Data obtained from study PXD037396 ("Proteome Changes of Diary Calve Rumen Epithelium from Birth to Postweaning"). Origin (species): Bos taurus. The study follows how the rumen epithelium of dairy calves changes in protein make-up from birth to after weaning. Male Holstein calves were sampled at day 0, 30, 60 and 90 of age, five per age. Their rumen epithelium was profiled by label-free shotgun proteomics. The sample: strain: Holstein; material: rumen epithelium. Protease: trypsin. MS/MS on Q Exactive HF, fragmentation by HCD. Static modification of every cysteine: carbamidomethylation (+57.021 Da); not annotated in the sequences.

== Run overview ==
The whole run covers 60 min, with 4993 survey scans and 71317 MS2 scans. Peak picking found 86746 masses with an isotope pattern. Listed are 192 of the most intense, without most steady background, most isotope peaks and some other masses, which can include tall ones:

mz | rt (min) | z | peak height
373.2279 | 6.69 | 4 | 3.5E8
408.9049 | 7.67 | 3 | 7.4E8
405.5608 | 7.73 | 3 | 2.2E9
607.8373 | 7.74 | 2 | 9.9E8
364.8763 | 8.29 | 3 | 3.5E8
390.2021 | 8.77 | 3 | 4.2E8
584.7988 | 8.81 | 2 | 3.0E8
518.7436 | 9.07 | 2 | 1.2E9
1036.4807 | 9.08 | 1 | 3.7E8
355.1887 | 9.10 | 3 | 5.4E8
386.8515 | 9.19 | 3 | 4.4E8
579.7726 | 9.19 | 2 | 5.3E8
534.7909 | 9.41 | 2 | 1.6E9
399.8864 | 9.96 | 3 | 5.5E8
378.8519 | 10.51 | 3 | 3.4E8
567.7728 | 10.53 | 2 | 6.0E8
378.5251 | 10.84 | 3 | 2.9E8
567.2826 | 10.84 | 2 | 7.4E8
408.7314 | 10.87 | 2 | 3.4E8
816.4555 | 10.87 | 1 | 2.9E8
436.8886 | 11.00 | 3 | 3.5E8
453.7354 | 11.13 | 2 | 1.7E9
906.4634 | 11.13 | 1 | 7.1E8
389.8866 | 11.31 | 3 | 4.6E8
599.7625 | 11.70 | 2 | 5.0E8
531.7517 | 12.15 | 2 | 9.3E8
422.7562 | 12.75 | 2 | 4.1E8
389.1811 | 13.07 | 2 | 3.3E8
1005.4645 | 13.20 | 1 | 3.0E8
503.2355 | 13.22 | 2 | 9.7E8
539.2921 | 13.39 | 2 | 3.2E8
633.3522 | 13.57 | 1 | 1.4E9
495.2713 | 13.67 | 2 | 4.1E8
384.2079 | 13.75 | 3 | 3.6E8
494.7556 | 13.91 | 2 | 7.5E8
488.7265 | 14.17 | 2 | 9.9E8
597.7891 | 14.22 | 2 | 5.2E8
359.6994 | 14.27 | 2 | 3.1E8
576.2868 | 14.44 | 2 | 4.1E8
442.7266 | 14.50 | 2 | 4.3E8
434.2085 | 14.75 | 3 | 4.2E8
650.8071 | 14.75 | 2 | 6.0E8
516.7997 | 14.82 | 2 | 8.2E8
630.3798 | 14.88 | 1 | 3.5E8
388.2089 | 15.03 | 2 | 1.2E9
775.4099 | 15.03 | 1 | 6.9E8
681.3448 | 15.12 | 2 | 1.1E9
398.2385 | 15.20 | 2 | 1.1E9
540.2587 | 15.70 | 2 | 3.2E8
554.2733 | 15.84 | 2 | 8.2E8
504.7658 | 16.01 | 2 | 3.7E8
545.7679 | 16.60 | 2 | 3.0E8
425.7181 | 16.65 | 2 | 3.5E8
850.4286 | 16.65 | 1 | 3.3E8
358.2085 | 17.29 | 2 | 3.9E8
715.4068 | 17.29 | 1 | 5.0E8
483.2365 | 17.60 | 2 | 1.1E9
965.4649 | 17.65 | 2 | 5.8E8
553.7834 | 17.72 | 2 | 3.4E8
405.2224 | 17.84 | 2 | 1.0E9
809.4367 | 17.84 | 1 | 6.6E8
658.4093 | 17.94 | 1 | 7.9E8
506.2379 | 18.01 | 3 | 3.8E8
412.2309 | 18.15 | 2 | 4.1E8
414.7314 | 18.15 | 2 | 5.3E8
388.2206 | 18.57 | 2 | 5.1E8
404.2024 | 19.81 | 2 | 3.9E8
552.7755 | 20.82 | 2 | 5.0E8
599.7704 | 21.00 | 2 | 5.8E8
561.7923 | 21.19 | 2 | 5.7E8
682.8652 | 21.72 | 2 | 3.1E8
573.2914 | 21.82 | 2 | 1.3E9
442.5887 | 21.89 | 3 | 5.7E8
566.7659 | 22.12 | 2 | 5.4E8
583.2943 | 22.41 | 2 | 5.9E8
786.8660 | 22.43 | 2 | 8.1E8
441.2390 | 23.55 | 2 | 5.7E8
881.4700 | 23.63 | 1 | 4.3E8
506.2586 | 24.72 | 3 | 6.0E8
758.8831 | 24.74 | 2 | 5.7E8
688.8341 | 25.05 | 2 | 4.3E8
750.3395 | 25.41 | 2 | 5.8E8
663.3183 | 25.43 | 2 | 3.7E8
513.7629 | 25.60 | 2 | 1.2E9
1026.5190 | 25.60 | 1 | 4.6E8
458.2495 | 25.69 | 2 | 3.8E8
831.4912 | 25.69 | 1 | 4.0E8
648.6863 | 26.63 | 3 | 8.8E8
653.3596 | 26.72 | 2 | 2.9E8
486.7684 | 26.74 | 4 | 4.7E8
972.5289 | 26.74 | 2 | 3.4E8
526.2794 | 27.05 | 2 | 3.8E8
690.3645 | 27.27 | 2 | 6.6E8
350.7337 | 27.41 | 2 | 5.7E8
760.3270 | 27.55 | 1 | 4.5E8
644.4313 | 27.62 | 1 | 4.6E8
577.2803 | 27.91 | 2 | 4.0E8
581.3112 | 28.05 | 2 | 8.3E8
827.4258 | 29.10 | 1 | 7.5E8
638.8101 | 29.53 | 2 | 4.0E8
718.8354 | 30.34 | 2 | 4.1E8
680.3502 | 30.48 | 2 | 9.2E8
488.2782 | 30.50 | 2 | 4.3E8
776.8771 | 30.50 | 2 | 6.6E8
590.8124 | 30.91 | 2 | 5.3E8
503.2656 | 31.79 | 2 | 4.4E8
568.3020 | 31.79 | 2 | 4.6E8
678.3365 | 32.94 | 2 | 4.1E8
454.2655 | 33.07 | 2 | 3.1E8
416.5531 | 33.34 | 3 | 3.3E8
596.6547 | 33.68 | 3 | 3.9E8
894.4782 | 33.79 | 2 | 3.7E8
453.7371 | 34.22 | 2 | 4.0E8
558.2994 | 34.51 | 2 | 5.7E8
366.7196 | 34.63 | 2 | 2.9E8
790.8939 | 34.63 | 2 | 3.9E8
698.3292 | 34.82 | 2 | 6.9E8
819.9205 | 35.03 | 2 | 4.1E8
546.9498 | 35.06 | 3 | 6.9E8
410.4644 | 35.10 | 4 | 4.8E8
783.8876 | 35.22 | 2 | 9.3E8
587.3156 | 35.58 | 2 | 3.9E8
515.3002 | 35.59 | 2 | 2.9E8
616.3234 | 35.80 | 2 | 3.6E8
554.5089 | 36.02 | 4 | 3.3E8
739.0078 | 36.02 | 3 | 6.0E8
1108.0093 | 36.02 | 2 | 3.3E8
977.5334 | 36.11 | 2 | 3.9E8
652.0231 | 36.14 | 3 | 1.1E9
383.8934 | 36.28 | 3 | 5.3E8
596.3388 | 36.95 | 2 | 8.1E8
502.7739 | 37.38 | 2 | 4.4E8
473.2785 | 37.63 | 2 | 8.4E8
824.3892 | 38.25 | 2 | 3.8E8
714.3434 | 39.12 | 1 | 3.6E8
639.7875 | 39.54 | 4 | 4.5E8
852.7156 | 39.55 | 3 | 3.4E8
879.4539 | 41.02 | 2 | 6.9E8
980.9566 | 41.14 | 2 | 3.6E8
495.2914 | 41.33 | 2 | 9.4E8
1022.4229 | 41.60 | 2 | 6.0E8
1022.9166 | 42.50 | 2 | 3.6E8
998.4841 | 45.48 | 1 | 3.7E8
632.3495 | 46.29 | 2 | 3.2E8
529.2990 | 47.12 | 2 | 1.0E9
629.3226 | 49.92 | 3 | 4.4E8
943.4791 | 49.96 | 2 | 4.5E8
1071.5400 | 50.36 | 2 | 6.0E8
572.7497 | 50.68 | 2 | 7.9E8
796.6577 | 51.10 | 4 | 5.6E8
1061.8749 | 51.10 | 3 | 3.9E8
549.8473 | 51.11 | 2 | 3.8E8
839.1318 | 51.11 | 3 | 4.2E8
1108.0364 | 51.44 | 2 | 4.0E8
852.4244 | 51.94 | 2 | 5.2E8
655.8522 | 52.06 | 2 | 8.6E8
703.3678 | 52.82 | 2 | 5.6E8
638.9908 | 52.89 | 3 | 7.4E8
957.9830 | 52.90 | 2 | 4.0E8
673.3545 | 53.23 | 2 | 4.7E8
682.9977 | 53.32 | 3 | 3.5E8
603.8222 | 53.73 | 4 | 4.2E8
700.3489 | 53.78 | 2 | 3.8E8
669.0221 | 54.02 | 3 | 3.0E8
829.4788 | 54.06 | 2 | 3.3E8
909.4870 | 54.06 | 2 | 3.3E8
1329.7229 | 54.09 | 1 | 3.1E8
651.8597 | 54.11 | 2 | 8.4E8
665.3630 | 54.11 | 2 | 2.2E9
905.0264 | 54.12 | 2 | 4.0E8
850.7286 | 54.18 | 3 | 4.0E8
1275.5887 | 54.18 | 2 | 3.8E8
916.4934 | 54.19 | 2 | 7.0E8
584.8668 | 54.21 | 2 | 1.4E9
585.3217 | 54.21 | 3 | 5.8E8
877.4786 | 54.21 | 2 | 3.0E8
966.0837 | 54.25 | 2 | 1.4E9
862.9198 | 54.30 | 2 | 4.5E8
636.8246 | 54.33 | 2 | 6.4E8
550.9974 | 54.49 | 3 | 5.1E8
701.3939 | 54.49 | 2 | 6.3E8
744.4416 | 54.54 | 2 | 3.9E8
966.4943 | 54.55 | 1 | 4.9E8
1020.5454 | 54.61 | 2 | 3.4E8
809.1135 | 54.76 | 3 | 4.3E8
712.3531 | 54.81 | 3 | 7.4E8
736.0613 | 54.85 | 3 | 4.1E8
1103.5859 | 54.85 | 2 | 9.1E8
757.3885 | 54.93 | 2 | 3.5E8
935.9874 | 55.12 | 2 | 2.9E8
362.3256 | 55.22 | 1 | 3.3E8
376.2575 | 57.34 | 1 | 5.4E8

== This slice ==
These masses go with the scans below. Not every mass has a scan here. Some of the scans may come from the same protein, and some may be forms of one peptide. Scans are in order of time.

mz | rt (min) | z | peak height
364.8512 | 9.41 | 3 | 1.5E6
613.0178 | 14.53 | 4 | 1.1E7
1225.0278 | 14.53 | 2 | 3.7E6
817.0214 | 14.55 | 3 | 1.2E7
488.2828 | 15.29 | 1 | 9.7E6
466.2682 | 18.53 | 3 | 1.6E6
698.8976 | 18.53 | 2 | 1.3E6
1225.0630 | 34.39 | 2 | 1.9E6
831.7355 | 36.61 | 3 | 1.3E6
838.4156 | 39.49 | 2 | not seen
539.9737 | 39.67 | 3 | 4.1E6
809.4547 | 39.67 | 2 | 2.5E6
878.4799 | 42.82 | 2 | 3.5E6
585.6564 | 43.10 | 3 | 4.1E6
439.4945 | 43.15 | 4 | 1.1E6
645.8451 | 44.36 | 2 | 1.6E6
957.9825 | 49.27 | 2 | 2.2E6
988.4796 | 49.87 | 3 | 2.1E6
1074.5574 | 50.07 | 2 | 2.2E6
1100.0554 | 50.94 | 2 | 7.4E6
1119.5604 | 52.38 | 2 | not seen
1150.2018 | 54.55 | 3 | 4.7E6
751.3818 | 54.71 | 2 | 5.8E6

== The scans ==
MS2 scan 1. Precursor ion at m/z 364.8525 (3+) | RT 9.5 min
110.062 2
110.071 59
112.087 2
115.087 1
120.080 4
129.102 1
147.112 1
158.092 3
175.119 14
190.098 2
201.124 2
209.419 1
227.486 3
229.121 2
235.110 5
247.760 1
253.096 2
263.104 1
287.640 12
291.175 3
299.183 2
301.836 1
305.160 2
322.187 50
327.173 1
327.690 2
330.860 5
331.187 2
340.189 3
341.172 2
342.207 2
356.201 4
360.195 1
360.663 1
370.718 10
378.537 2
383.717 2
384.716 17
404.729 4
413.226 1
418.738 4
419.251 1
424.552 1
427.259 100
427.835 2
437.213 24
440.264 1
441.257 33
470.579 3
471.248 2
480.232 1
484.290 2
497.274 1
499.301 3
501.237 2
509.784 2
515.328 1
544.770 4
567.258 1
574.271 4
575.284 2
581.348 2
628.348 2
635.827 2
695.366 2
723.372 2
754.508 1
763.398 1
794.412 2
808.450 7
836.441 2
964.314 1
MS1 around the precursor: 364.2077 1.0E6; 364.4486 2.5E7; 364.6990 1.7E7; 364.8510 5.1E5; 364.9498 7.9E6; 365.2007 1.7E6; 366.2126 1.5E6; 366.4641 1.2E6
Peak annotations: nothing assigned
Possible identities: no peptide assigned

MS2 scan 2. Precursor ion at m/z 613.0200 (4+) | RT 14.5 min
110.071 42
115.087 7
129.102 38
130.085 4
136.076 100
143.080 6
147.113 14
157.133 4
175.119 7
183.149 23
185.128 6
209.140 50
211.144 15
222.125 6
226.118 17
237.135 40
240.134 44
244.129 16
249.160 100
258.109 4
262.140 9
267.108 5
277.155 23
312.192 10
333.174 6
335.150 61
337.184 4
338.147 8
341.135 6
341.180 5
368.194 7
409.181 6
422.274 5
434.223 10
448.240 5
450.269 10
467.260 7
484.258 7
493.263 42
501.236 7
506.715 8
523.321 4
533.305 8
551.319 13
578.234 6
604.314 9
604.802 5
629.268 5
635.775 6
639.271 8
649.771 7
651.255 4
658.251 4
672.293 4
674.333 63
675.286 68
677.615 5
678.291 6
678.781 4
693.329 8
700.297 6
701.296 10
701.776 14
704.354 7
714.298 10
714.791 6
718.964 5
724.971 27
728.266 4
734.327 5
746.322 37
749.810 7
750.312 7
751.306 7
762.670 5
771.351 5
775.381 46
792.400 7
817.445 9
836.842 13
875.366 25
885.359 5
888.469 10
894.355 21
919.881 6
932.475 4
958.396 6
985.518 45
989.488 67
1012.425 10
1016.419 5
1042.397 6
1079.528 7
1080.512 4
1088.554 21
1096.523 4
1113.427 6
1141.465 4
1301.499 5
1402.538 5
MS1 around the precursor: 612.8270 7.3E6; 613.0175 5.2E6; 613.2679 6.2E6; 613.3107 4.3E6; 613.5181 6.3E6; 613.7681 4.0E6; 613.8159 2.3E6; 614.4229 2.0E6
Peak annotations: 175.119: y1, 335.150: y2, 578.234: y5, 675.286: y6, 338.147: y6²⁺, 746.322: y7, 875.366: y8, 1012.425: y9, 506.715: y9²⁺, 1141.465: y10, 1301.499: y11, 651.255: y11²⁺, 1402.538: y12, 701.776: y12²⁺, 751.306: y13²⁺, 836.842: y15²⁺, 894.355: y16²⁺, 958.396: y17²⁺, 639.271: y17³⁺, 677.615: y18³⁺, 701.296: y19³⁺, 724.971: y20³⁺, 762.670: y21³⁺, 277.155: b2, 885.359: y16-H2O²⁺, 249.160: a2, 115.087: internal AA-CO, 143.080: internal AA, 157.133: internal LA-CO, 185.128: internal LA, 226.118: internal APG, 244.129: internal DK, 258.109: internal AAD, 267.108: internal EH, 110.071: immonium H, 136.076: immonium Y
Possible identities:
1. YLAADKDGNVTCEHEAPGADCR (confidence 0.99)
Source protein: Fascin (FSCN1, Q3MHK9)

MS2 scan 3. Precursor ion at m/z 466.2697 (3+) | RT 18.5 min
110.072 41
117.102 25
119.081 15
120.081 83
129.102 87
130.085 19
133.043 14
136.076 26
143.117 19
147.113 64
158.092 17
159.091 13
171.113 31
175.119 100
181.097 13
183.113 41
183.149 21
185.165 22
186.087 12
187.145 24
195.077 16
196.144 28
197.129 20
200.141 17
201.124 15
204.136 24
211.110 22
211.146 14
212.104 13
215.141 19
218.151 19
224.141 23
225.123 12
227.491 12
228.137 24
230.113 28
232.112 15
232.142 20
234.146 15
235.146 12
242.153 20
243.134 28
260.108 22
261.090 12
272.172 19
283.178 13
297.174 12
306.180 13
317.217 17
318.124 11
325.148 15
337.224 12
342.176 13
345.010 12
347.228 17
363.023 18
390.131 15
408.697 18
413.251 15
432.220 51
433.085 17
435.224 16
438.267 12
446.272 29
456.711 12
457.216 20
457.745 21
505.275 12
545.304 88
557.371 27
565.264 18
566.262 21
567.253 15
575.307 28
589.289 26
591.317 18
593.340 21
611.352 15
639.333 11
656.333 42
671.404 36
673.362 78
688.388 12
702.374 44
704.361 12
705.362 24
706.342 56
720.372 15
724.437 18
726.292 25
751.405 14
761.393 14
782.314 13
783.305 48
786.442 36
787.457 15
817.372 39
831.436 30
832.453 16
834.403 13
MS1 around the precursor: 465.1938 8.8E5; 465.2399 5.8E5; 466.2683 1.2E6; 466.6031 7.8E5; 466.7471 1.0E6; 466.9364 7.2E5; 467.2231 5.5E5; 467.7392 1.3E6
Peak annotations: 175.119: y1, 432.220: y3, 545.304: y4, 673.362: y5, 786.442: y6, 413.251: b4, 611.352: b6, 306.180: b6²⁺, 724.437: b7, 158.092: y1-NH3, 656.333: y5-NH3, 211.146: b2-NH3, 593.340: b6-H2O, 297.174: b6-H2O²⁺
Possible identities:
1. VKGQPTLQLQER (confidence 0.99)
Source protein: Interleukin-1 (IL36A, A0AAA9TVE5)
Probably mixed in: VQMEELGK, 2+, precursor 467.24. Ions: 147.113: y1, 204.136: y2, 228.137: b2, 317.217: y3, 575.307: y5, 706.342: y6, 834.403: y7

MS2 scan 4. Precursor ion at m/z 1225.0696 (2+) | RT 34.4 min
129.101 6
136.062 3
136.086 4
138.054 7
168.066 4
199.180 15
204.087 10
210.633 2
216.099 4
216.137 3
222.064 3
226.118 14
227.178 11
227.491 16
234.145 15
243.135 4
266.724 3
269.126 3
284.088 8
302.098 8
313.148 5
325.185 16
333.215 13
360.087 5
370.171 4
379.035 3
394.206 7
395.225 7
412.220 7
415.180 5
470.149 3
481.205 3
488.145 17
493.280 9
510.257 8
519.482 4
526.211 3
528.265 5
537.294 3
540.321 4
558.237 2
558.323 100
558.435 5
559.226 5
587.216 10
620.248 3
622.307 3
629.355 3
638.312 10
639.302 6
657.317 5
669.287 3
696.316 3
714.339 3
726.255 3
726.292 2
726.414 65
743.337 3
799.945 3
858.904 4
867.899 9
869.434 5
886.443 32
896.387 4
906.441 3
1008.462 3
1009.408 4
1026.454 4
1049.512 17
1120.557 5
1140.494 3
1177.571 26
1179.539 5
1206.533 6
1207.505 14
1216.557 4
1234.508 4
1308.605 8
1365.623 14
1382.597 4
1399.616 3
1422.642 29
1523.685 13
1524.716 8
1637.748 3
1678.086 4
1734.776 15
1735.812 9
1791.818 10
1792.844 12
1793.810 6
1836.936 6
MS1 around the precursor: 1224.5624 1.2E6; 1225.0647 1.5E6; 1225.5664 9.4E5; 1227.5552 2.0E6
Peak annotations: 234.145: y2, 333.215: y3, 558.323: y5, 629.355: y6, 726.414: y7, 886.443: y8, 1049.512: y9, 1120.557: y10, 1177.571: y11, 1308.605: y12, 1365.623: y13, 1422.642: y14, 1523.685: y15, 1637.748: y16, 1734.776: y17, 867.899: y17²⁺, 1791.818: y18, 227.178: b2, 528.265: b5, 657.317: b6, 714.339: b7, 1026.454: b10, 1399.616: b15, 129.101: y1-H2O, 216.137: y2-H2O, 540.321: y5-H2O, 869.434: y8-NH3, 858.904: y17-H2O²⁺, 395.225: b4-H2O, 510.257: b5-H2O, 639.302: b6-H2O, 696.316: b7-H2O, 1008.462: b10-H2O, 1382.597: b15-NH3, 199.180: a2, 216.099: internal NT, 226.118: internal PQ, 243.135: internal LE, 269.126: internal GPN, 284.088: internal EGD-H2O, 302.098: internal EGD, 313.148: internal PNT, 325.185: internal PQV, 370.171: internal GPNT, 394.206: internal PAPQ, 412.220: internal PQVS, 415.180: internal LEGD, 493.280: internal PAPQV, 558.237: internal PNTGGM
Possible identities:
1. LLEGDEGPNTGGMGAYCPAPQVSK at M+1 (confidence 0.99)
Source protein: Trifunctional purine biosynthetic protein adenosine-3 (GART, Q59A32)

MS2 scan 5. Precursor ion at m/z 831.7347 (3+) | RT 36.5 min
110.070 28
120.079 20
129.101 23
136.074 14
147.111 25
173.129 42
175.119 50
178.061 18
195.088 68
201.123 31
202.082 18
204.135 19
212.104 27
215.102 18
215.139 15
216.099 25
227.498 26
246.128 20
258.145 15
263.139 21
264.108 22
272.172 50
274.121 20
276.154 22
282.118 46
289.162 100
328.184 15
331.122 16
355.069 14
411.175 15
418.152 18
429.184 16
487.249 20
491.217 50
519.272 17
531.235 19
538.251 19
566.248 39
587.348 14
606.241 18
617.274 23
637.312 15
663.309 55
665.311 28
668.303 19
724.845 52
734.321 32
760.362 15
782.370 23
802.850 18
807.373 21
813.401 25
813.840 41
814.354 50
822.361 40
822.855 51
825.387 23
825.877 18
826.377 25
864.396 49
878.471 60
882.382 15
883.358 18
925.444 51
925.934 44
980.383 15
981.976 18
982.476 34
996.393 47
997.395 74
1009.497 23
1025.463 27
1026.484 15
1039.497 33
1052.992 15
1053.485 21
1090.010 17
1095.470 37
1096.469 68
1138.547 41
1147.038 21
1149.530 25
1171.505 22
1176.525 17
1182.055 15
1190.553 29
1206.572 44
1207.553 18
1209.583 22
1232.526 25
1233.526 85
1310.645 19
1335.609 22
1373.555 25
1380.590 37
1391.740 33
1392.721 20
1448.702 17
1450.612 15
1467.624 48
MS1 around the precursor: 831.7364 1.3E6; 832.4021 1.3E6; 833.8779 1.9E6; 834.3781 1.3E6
Peak annotations: 147.111: y1, 276.154: y2, 519.272: y4, 826.377: y6, 1025.463: y8, 1138.547: y9, 1209.583: y10, 1310.645: y11, 825.387: y14²⁺, 925.444: y16²⁺, 981.976: y17²⁺, 1039.497: y18²⁺, 1090.010: y19²⁺, 1147.038: y20²⁺, 1190.553: y21²⁺, 201.123: b2, 531.235: b5, 129.101: y1-H2O, 258.145: y2-H2O, 1182.055: y21-NH3²⁺, 173.129: a2, 110.070: immonium H, 120.079: immonium F, 982.476: y17²⁺ iso1
Possible identities:
1. ISNTDISISDHTALAQFCKDEK (confidence 0.99)
Source protein: Trifunctional purine biosynthetic protein adenosine-3 (GART, Q59A32)

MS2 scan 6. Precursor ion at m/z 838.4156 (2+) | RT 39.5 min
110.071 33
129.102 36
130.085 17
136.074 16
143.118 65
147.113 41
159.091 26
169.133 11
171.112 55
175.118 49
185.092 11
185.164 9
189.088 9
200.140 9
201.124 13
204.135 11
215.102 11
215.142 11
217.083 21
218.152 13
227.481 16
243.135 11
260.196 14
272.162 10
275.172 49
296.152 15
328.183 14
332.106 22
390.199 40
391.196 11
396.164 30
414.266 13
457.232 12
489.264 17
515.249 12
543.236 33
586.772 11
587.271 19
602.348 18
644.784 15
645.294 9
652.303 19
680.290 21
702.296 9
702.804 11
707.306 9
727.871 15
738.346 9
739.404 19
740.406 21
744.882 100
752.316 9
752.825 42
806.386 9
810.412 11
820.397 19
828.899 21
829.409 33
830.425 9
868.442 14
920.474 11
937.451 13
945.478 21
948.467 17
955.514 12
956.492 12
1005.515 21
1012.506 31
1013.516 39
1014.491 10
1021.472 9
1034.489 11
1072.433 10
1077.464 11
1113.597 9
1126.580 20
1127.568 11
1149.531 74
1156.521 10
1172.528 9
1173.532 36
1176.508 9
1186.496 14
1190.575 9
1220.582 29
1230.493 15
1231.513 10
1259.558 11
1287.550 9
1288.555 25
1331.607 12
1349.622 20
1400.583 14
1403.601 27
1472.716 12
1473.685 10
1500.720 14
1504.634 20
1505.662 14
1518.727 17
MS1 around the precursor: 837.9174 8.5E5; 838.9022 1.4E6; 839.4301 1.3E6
Peak annotations: nothing assigned
Possible identities: no reliable match

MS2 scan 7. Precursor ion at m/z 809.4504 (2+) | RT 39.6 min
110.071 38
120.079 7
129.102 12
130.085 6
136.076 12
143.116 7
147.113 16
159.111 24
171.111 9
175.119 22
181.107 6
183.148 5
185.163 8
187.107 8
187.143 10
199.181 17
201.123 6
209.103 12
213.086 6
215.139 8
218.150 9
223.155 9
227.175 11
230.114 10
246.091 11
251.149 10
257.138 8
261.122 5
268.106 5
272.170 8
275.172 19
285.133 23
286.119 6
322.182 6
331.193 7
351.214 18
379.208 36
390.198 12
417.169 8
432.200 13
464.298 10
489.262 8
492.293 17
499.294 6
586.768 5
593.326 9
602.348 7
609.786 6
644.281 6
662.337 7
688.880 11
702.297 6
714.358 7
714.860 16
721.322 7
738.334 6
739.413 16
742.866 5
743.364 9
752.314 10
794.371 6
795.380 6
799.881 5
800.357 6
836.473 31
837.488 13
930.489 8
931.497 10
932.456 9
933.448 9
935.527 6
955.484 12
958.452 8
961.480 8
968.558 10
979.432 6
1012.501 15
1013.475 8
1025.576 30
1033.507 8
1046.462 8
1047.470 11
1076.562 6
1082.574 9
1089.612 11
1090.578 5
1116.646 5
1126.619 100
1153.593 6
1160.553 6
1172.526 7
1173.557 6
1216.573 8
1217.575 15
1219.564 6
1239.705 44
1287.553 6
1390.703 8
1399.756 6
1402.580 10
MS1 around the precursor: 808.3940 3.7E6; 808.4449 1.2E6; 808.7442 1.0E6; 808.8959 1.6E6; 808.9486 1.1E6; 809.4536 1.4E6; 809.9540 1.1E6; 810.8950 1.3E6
Peak annotations: 175.119: y1, 272.170: y2, 499.294: y4, 968.558: y9, 1025.576: y10, 1126.619: y11, 1239.705: y12, 688.880: y13²⁺, 171.111: b2, 379.208: b4, 492.293: b5, 837.488: y7-NH3, 143.116: a2, 351.214: a4, 464.298: a5, 110.071: immonium H
Possible identities:
1. AVAHITGGGLLENIPR (confidence 0.90)
Source protein: Trifunctional purine biosynthetic protein adenosine-3 (GART, Q59A32)

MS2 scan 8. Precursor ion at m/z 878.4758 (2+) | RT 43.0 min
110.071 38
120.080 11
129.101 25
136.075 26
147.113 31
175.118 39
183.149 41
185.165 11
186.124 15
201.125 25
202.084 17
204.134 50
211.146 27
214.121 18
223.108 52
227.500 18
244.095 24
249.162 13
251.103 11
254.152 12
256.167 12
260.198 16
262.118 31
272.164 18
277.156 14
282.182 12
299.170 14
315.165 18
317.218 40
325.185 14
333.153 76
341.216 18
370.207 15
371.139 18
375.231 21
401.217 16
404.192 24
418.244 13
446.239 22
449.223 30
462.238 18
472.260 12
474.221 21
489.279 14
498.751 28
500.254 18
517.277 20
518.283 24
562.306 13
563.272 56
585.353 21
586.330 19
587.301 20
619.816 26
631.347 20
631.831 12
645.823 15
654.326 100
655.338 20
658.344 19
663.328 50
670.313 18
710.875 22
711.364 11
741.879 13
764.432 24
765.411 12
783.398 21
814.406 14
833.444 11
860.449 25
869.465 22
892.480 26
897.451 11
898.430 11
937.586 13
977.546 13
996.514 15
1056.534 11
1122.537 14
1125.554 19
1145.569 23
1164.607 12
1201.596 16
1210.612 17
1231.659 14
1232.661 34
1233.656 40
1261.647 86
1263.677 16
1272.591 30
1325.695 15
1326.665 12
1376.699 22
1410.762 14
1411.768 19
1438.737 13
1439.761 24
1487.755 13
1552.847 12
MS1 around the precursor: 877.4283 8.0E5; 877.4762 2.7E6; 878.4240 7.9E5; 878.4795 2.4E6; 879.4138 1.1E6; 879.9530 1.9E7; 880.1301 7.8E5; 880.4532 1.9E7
Peak annotations: 147.113: y1, 204.134: y2, 317.218: y3, 670.313: b5, 783.398: b6, 449.223: b7²⁺, 996.514: b8, 498.751: b8²⁺, 1125.554: b9, 563.272: b9²⁺, 619.816: b10²⁺, 663.328: b11²⁺, 1438.737: b12, 129.101: y1-H2O, 186.124: y2-H2O, 654.326: b11-H2O²⁺, 710.875: b12-H2O²⁺, 711.364: b12-NH3²⁺, 869.465: parent-NH3²⁺, 110.071: immonium H, 120.080: immonium F
Possible identities:
1. RDFNHINVELSLLGK at M+1 (confidence 0.40)
2. another sequence or form (confidence 0.60)
Source protein: Large ribosomal subunit protein uL6 (RPL9, Q3SYR7), if the peptide is right

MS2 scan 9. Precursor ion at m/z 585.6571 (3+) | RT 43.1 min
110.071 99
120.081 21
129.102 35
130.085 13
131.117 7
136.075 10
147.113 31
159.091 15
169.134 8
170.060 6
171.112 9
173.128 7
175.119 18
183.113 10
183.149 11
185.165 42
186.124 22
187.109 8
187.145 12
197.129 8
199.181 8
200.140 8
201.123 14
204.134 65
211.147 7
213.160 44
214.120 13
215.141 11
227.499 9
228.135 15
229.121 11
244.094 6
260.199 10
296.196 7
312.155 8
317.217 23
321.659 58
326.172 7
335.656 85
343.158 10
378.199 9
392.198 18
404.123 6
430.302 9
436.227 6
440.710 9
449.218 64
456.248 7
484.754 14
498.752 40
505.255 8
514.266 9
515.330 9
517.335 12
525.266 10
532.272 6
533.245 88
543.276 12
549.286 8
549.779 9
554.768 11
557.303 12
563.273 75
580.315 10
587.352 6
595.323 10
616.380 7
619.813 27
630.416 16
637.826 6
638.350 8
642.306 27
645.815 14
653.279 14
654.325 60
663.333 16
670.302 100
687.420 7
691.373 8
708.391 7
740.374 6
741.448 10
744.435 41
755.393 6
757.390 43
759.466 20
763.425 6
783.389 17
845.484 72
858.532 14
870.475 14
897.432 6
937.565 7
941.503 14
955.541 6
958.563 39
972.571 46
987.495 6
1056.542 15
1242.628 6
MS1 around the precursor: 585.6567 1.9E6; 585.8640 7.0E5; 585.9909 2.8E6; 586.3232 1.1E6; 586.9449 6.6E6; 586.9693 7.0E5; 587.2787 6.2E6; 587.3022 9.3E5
Peak annotations: 147.113: y1, 204.134: y2, 317.217: y3, 430.302: y4, 517.335: y5, 630.416: y6, 759.466: y7, 858.532: y8, 972.571: y9, 533.245: b4, 670.302: b5, 335.656: b5²⁺, 783.389: b6, 392.198: b6²⁺, 897.432: b7, 449.218: b7²⁺, 498.752: b8²⁺, 563.273: b9²⁺, 619.813: b10²⁺, 663.333: b11²⁺, 129.102: y1-H2O, 130.085: y1-NH3, 186.124: y2-H2O, 187.109: y2-NH3, 741.448: y7-H2O, 955.541: y9-NH3, 653.279: b5-NH3, 440.710: b7-NH3²⁺, 554.768: b9-NH3²⁺, 654.325: b11-H2O²⁺, 505.255: a4, 642.306: a5, 755.393: a6, 171.112: internal LG, 173.128: internal LS-CO, 183.113: internal LS-H2O, 200.140: internal IN-CO, 201.123: internal LS, 214.120: internal NV, 228.135: internal IN, 343.158: internal NVE, 456.248: internal INVE, 110.071: immonium H, 120.081: immonium F
Possible identities:
1. RDFNHINVELSLLGK (confidence 0.99)
Source protein: Large ribosomal subunit protein uL6 (RPL9, Q3SYR7)
Probably mixed in: VLITGATGLLGR, 2+, precursor 585.86. Ions: 175.119: y1, 213.160: b2, 515.330: y5, 616.380: y6, 744.435: y8, 845.484: y9, 958.563: y10

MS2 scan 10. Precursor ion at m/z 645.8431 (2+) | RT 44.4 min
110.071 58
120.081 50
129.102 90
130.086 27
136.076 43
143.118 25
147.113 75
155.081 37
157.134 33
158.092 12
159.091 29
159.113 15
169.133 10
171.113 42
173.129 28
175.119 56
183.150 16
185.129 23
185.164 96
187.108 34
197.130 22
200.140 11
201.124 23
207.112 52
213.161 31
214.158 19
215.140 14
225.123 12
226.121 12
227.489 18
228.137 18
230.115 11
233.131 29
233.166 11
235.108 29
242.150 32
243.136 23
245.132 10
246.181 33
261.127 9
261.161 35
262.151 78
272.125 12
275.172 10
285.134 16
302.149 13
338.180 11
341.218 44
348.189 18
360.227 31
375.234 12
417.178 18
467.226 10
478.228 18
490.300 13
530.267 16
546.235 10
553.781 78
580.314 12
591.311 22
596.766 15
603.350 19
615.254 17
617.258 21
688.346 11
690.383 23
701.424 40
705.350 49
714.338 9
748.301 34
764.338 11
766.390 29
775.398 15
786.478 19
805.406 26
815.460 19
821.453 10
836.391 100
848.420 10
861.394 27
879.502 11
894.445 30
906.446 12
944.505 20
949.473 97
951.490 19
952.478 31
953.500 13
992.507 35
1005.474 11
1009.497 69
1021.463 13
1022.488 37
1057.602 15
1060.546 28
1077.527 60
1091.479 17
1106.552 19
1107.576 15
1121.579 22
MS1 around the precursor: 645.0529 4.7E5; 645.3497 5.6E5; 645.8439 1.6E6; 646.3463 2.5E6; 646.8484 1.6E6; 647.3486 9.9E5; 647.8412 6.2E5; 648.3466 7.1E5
Peak annotations: 147.113: y1, 246.181: y2, 490.300: y4, 690.383: y6, 805.406: y7, 952.478: y8, 1009.497: y9, 1106.552: y10, 553.781: y10²⁺, 185.129: b2, 129.102: y1-H2O, 130.086: y1-NH3, 157.134: a2, 120.081: immonium F
Possible identities:
1. LAPGFDAEMIVK (confidence 0.99)
Source protein: Peptidyl-prolyl cis-trans isomerase FKBP9 (FKBP9, Q2KJC8)

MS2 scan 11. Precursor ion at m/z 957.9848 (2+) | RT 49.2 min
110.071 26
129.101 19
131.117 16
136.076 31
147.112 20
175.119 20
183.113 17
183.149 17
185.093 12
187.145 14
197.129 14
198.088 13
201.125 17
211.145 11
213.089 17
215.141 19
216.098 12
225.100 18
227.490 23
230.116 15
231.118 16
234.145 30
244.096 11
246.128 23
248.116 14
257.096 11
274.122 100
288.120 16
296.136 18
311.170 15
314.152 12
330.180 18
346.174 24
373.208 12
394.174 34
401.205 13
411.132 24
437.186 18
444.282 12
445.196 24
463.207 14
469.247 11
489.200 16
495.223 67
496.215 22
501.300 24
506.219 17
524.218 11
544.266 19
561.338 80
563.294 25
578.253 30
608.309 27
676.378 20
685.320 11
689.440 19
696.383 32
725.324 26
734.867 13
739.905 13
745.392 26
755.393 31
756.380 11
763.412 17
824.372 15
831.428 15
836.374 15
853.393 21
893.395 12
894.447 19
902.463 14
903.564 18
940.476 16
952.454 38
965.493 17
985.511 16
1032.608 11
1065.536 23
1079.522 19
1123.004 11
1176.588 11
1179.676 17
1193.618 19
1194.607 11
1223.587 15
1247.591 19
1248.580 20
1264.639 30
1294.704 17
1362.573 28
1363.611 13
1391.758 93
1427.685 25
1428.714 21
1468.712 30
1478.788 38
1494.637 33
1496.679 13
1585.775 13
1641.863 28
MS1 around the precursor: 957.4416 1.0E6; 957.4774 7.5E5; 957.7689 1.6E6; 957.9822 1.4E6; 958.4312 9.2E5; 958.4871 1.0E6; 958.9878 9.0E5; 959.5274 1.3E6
Peak annotations: 147.112: y1, 561.338: y5, 689.440: y6, 903.564: y8, 1032.608: y9, 1179.676: y10, 1294.704: y11, 1391.758: y12, 696.383: y12²⁺, 1478.788: y13, 739.905: y13²⁺, 1641.863: y14, 274.122: b2, 437.186: b3, 524.218: b4, 129.101: y1-H2O, 246.128: a2, 411.132: internal CYS, 489.200: internal PDFE, 136.076: immonium Y
Possible identities:
1. ICYSPDFETLKPGFLK (confidence 0.99)
Source protein: Glutathione S-transferase (GSTM1, A4IFG0)

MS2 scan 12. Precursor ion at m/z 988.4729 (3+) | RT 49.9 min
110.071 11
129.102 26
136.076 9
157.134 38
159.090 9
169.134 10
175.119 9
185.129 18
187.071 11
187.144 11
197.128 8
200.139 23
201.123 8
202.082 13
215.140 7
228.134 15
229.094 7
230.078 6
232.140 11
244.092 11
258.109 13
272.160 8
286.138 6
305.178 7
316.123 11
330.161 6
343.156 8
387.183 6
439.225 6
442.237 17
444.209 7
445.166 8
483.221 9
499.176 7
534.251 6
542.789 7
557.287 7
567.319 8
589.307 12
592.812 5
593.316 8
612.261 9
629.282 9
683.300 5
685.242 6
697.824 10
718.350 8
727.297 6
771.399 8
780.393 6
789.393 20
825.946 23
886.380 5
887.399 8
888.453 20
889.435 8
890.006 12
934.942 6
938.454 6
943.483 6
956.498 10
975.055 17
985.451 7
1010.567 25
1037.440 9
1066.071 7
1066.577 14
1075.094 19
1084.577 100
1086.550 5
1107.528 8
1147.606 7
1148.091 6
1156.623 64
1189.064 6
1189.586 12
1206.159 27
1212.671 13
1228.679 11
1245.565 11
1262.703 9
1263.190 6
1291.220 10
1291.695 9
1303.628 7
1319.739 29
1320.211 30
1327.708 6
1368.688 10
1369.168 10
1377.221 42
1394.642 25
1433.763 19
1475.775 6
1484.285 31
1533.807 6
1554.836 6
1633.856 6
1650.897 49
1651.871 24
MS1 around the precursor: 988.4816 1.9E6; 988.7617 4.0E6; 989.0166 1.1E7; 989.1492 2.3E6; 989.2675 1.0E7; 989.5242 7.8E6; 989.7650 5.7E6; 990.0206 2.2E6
Peak annotations: 175.119: y1, 232.140: y2, 727.297: y6, 1037.440: y8, 1394.642: y11, 697.824: y11²⁺, 1107.528: y18²⁺, 1189.064: y19²⁺, 228.134: b2, 887.399: b7, 444.209: b7²⁺, 1245.565: b10, 200.139: a2, 110.071: immonium H, 136.076: immonium Y
Possible identities:
1. NIMDLYHQTEPVKPFLFYHDQN[Deamidated]GR (confidence 0.75)
2. NIMDLYHQTEPVKPFLFYHDQ[Deamidated]NGR (confidence 0.05)
3. another sequence or form (confidence 0.20)
Source protein: Interleukin-1 (IL36A, A0AAA9TVE5), if the peptide is right

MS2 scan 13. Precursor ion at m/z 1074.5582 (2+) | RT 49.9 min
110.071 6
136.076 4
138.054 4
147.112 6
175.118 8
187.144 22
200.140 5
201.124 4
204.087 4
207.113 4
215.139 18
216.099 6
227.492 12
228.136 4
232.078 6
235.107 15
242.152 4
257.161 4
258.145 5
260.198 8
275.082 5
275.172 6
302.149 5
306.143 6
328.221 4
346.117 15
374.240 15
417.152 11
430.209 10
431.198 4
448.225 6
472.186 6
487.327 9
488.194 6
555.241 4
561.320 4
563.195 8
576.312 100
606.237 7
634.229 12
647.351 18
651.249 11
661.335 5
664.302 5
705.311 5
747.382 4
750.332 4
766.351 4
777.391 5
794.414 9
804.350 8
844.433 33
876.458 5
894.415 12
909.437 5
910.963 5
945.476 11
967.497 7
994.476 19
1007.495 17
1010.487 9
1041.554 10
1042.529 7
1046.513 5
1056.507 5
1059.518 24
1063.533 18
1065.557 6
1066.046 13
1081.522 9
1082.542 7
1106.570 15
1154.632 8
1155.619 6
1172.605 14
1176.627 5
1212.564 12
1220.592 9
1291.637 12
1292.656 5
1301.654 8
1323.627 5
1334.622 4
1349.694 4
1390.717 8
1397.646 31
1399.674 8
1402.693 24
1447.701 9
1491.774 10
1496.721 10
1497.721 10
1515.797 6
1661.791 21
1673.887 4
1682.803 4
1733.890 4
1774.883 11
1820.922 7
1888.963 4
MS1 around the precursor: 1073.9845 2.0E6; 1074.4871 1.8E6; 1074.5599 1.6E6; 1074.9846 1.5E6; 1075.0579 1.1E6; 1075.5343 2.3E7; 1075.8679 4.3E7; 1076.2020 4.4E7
Peak annotations: 147.112: y1, 260.198: y2, 374.240: y3, 487.327: y4, 1041.554: y9, 1154.632: y10, 1291.637: y11, 1390.717: y12, 1491.774: y13, 1733.890: y15, 1820.922: y16, 910.963: y16²⁺, 967.497: y17²⁺, 215.139: b2, 328.221: b3, 994.476: b9, 1447.701: b13, 1661.791: b15, 1774.883: b16, 1888.963: b17, 187.144: a2, 1065.557: parent-H2O²⁺, 1066.046: parent-NH3²⁺, 555.241: internal PENVD
Possible identities:
1. TILSNQTVDIPENVDINLK with a sodium ion in place of a proton (+21.982 Da) (unlocalised) (confidence 0.90)
Source protein: Large ribosomal subunit protein uL6 (RPL9, Q3SYR7)

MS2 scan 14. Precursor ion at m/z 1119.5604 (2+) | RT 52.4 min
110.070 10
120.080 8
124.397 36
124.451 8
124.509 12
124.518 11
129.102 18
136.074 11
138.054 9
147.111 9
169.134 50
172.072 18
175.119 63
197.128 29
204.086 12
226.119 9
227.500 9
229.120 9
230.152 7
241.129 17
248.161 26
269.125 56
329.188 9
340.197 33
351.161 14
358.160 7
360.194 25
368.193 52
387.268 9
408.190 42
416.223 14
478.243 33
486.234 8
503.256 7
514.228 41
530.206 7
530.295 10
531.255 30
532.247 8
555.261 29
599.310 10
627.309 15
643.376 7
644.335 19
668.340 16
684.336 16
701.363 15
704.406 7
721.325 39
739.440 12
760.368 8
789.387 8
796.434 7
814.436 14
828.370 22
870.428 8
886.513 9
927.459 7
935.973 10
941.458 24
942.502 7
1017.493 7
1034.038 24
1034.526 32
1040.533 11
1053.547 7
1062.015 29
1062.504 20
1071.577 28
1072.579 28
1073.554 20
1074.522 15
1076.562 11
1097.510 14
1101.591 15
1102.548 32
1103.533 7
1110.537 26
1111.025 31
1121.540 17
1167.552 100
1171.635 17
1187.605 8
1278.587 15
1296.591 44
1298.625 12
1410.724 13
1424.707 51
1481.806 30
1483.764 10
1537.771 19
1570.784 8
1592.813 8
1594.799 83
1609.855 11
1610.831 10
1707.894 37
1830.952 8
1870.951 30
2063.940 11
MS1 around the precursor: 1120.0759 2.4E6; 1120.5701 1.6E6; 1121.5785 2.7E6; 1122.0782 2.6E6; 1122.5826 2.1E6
Peak annotations: 147.111: y1, 248.161: y2, 408.190: y3, 555.261: y4, 668.340: y5, 828.370: y6, 941.458: y7, 1167.552: y9, 1296.591: y10, 1424.707: y11, 1537.771: y12, 1594.799: y13, 1707.894: y14, 1870.951: y15, 935.973: y15²⁺, 1034.038: y17²⁺, 172.072: b2, 269.125: b3, 368.193: b4, 531.255: b5, 644.335: b6, 701.363: b7, 814.436: b8, 1071.577: b10, 1570.784: b14, 1830.952: b16, 129.102: y1-H2O, 230.152: y2-H2O, 1278.587: y10-H2O, 789.387: y13-NH3²⁺, 927.459: y15-NH3²⁺, 351.161: b4-NH3, 514.228: b5-NH3, 627.309: b6-NH3, 684.336: b7-NH3, 796.434: b8-H2O, 241.129: a3, 340.197: a4, 169.134: internal PV-CO, 197.128: internal PV, 360.194: internal PVY, 530.295: internal PVYLG, 760.368: internal PELCLF, 120.080: immonium F, 136.074: immonium Y, 1072.579: b10 iso1
Possible identities:
1. GNPVYLGLKEPELCLFCTK (confidence 0.99)
Source protein: Interleukin-1 (IL36A, A0AAA9TVE5)

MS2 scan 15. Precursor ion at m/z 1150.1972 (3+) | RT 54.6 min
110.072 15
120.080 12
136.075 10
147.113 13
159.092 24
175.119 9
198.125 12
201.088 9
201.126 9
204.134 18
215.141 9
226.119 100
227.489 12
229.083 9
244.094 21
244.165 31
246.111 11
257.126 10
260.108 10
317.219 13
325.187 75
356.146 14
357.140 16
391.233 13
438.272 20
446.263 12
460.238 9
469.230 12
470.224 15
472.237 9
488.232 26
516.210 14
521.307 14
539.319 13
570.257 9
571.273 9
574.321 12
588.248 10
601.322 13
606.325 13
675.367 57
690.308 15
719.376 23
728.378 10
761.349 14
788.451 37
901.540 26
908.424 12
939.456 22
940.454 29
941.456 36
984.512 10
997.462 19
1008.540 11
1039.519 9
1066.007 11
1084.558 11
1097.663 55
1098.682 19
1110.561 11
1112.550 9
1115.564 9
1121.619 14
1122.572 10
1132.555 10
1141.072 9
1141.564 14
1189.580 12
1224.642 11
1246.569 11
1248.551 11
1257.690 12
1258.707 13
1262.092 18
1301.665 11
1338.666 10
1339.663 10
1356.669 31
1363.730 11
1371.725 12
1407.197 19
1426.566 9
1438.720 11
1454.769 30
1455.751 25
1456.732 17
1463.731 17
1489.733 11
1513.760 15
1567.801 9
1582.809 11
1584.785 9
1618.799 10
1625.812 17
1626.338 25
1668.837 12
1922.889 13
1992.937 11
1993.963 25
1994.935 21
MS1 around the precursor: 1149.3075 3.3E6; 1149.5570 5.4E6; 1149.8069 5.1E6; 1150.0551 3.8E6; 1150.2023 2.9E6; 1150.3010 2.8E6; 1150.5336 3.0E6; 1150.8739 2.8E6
Peak annotations: 147.113: y1, 204.134: y2, 317.219: y3, 446.263: y4, 574.321: y5, 675.367: y6, 788.451: y7, 901.540: y8, 1097.663: y10, 1257.690: y11, 1371.725: y13, 1618.799: y15, 1922.889: y18, 1262.092: y23²⁺, 246.111: b3, 1513.760: y14-H2O, 690.308: b7-H2O, 761.349: b8-H2O, 908.424: b9-H2O, 1248.551: b12-H2O, 488.232: internal FPGW, 120.080: immonium F, 159.092: immonium W
Possible identities:
1. ASSFESVAFPGWFIGSCSCGGCPVIITQELGK (confidence 0.90)
Source protein: Interleukin-1 (IL36A, A0AAA9TVE5)

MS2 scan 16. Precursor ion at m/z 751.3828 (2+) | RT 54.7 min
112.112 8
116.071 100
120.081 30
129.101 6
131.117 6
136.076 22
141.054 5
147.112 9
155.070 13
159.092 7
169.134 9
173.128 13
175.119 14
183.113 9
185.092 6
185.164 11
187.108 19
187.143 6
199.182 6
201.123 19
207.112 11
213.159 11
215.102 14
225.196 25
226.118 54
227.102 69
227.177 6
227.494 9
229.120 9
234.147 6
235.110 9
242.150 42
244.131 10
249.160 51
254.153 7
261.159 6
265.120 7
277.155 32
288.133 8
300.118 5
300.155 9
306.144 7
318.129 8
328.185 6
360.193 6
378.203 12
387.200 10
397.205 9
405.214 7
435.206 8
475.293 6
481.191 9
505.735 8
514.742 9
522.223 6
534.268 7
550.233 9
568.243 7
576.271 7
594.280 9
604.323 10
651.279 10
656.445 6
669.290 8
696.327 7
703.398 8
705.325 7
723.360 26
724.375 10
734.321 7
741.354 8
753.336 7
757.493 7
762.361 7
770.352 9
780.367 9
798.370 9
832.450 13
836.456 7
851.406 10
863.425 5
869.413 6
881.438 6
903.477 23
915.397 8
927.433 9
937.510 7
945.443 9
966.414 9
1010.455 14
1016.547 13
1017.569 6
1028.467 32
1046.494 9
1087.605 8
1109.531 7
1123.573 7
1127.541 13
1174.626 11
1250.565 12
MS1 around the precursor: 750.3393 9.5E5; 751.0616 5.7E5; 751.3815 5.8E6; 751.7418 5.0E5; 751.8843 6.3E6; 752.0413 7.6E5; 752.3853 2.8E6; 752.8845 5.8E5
Peak annotations: 116.071: y1, 244.131: y2, 277.155: b2, 378.203: b3, 594.280: b5, 741.354: b6, 798.370: b7, 945.443: b8, 1046.494: b9, 226.118: y2-H2O, 227.102: y2-NH3, 360.193: b3-H2O, 576.271: b5-H2O, 780.367: b7-H2O, 927.433: b8-H2O, 1028.467: b9-H2O, 1127.541: b10-H2O, 249.160: a2, 300.118: internal TTD-H2O, 318.129: internal TTD, 405.214: internal GFTV, 120.081: immonium F, 136.076: immonium Y
Possible identities:
1. IYTTDFGFTVLQP (confidence 0.99)
Source protein: Interleukin-1 (IL36A, A0AAA9TVE5)

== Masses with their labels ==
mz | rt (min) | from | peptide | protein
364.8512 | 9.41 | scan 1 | unknown | -
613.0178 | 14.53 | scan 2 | YLAADKDGNVTCEHEAPGADCR | FSCN1
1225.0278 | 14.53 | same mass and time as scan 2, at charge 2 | YLAADKDGNVTCEHEAPGADCR | FSCN1
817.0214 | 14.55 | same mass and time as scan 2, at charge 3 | YLAADKDGNVTCEHEAPGADCR | FSCN1
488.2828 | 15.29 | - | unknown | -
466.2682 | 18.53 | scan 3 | VKGQPTLQLQER | IL36A
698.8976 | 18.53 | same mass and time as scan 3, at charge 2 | VKGQPTLQLQER | IL36A
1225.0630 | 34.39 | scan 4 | LLEGDEGPNTGGMGAYCPAPQVSK at M+1 | GART
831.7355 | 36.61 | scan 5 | ISNTDISISDHTALAQFCKDEK | GART
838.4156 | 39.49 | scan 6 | unknown | -
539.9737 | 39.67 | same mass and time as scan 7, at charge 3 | AVAHITGGGLLENIPR | GART
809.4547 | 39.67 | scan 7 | AVAHITGGGLLENIPR | GART
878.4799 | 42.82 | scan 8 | RDFNHINVELSLLGK at M+1 (only a guess) | RPL9, if the peptide is right
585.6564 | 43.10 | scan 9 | RDFNHINVELSLLGK | RPL9
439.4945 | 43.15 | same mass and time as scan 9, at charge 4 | RDFNHINVELSLLGK | RPL9
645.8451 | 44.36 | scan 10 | LAPGFDAEMIVK | FKBP9
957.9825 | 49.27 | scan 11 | ICYSPDFETLKPGFLK | GSTM1
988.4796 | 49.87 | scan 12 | NIMDLYHQTEPVKPFLFYHDQN[Deamidated]GR (uncertain) | IL36A, if the peptide is right
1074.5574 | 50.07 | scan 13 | TILSNQTVDIPENVDINLK + a sodium ion in place of a proton (+21.982 Da) (site open) | RPL9
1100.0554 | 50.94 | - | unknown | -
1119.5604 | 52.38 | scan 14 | GNPVYLGLKEPELCLFCTK | IL36A
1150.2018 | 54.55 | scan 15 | ASSFESVAFPGWFIGSCSCGGCPVIITQELGK | IL36A
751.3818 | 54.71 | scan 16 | IYTTDFGFTVLQP | IL36A

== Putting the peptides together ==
- Scans 3, 14, 15 and 16: 4 peptides of Interleukin-1 (IL36A, A0AAA9TVE5). These scans cover residues 79-109 and 134-178 of its 178 residues. Scan 12 may belong here too.
- Scans 4, 5 and 7: 3 peptides of Trifunctional purine biosynthetic protein adenosine-3 (GART, Q59A32). These scans cover residues 45-66, 221-244 and 677-692 of its 1010 residues.
- Scans 9 and 13: 2 peptides of Large ribosomal subunit protein uL6 (RPL9, Q3SYR7). These scans cover residues 3-21 and 36-50 of its 192 residues. Scan 8 may belong here too.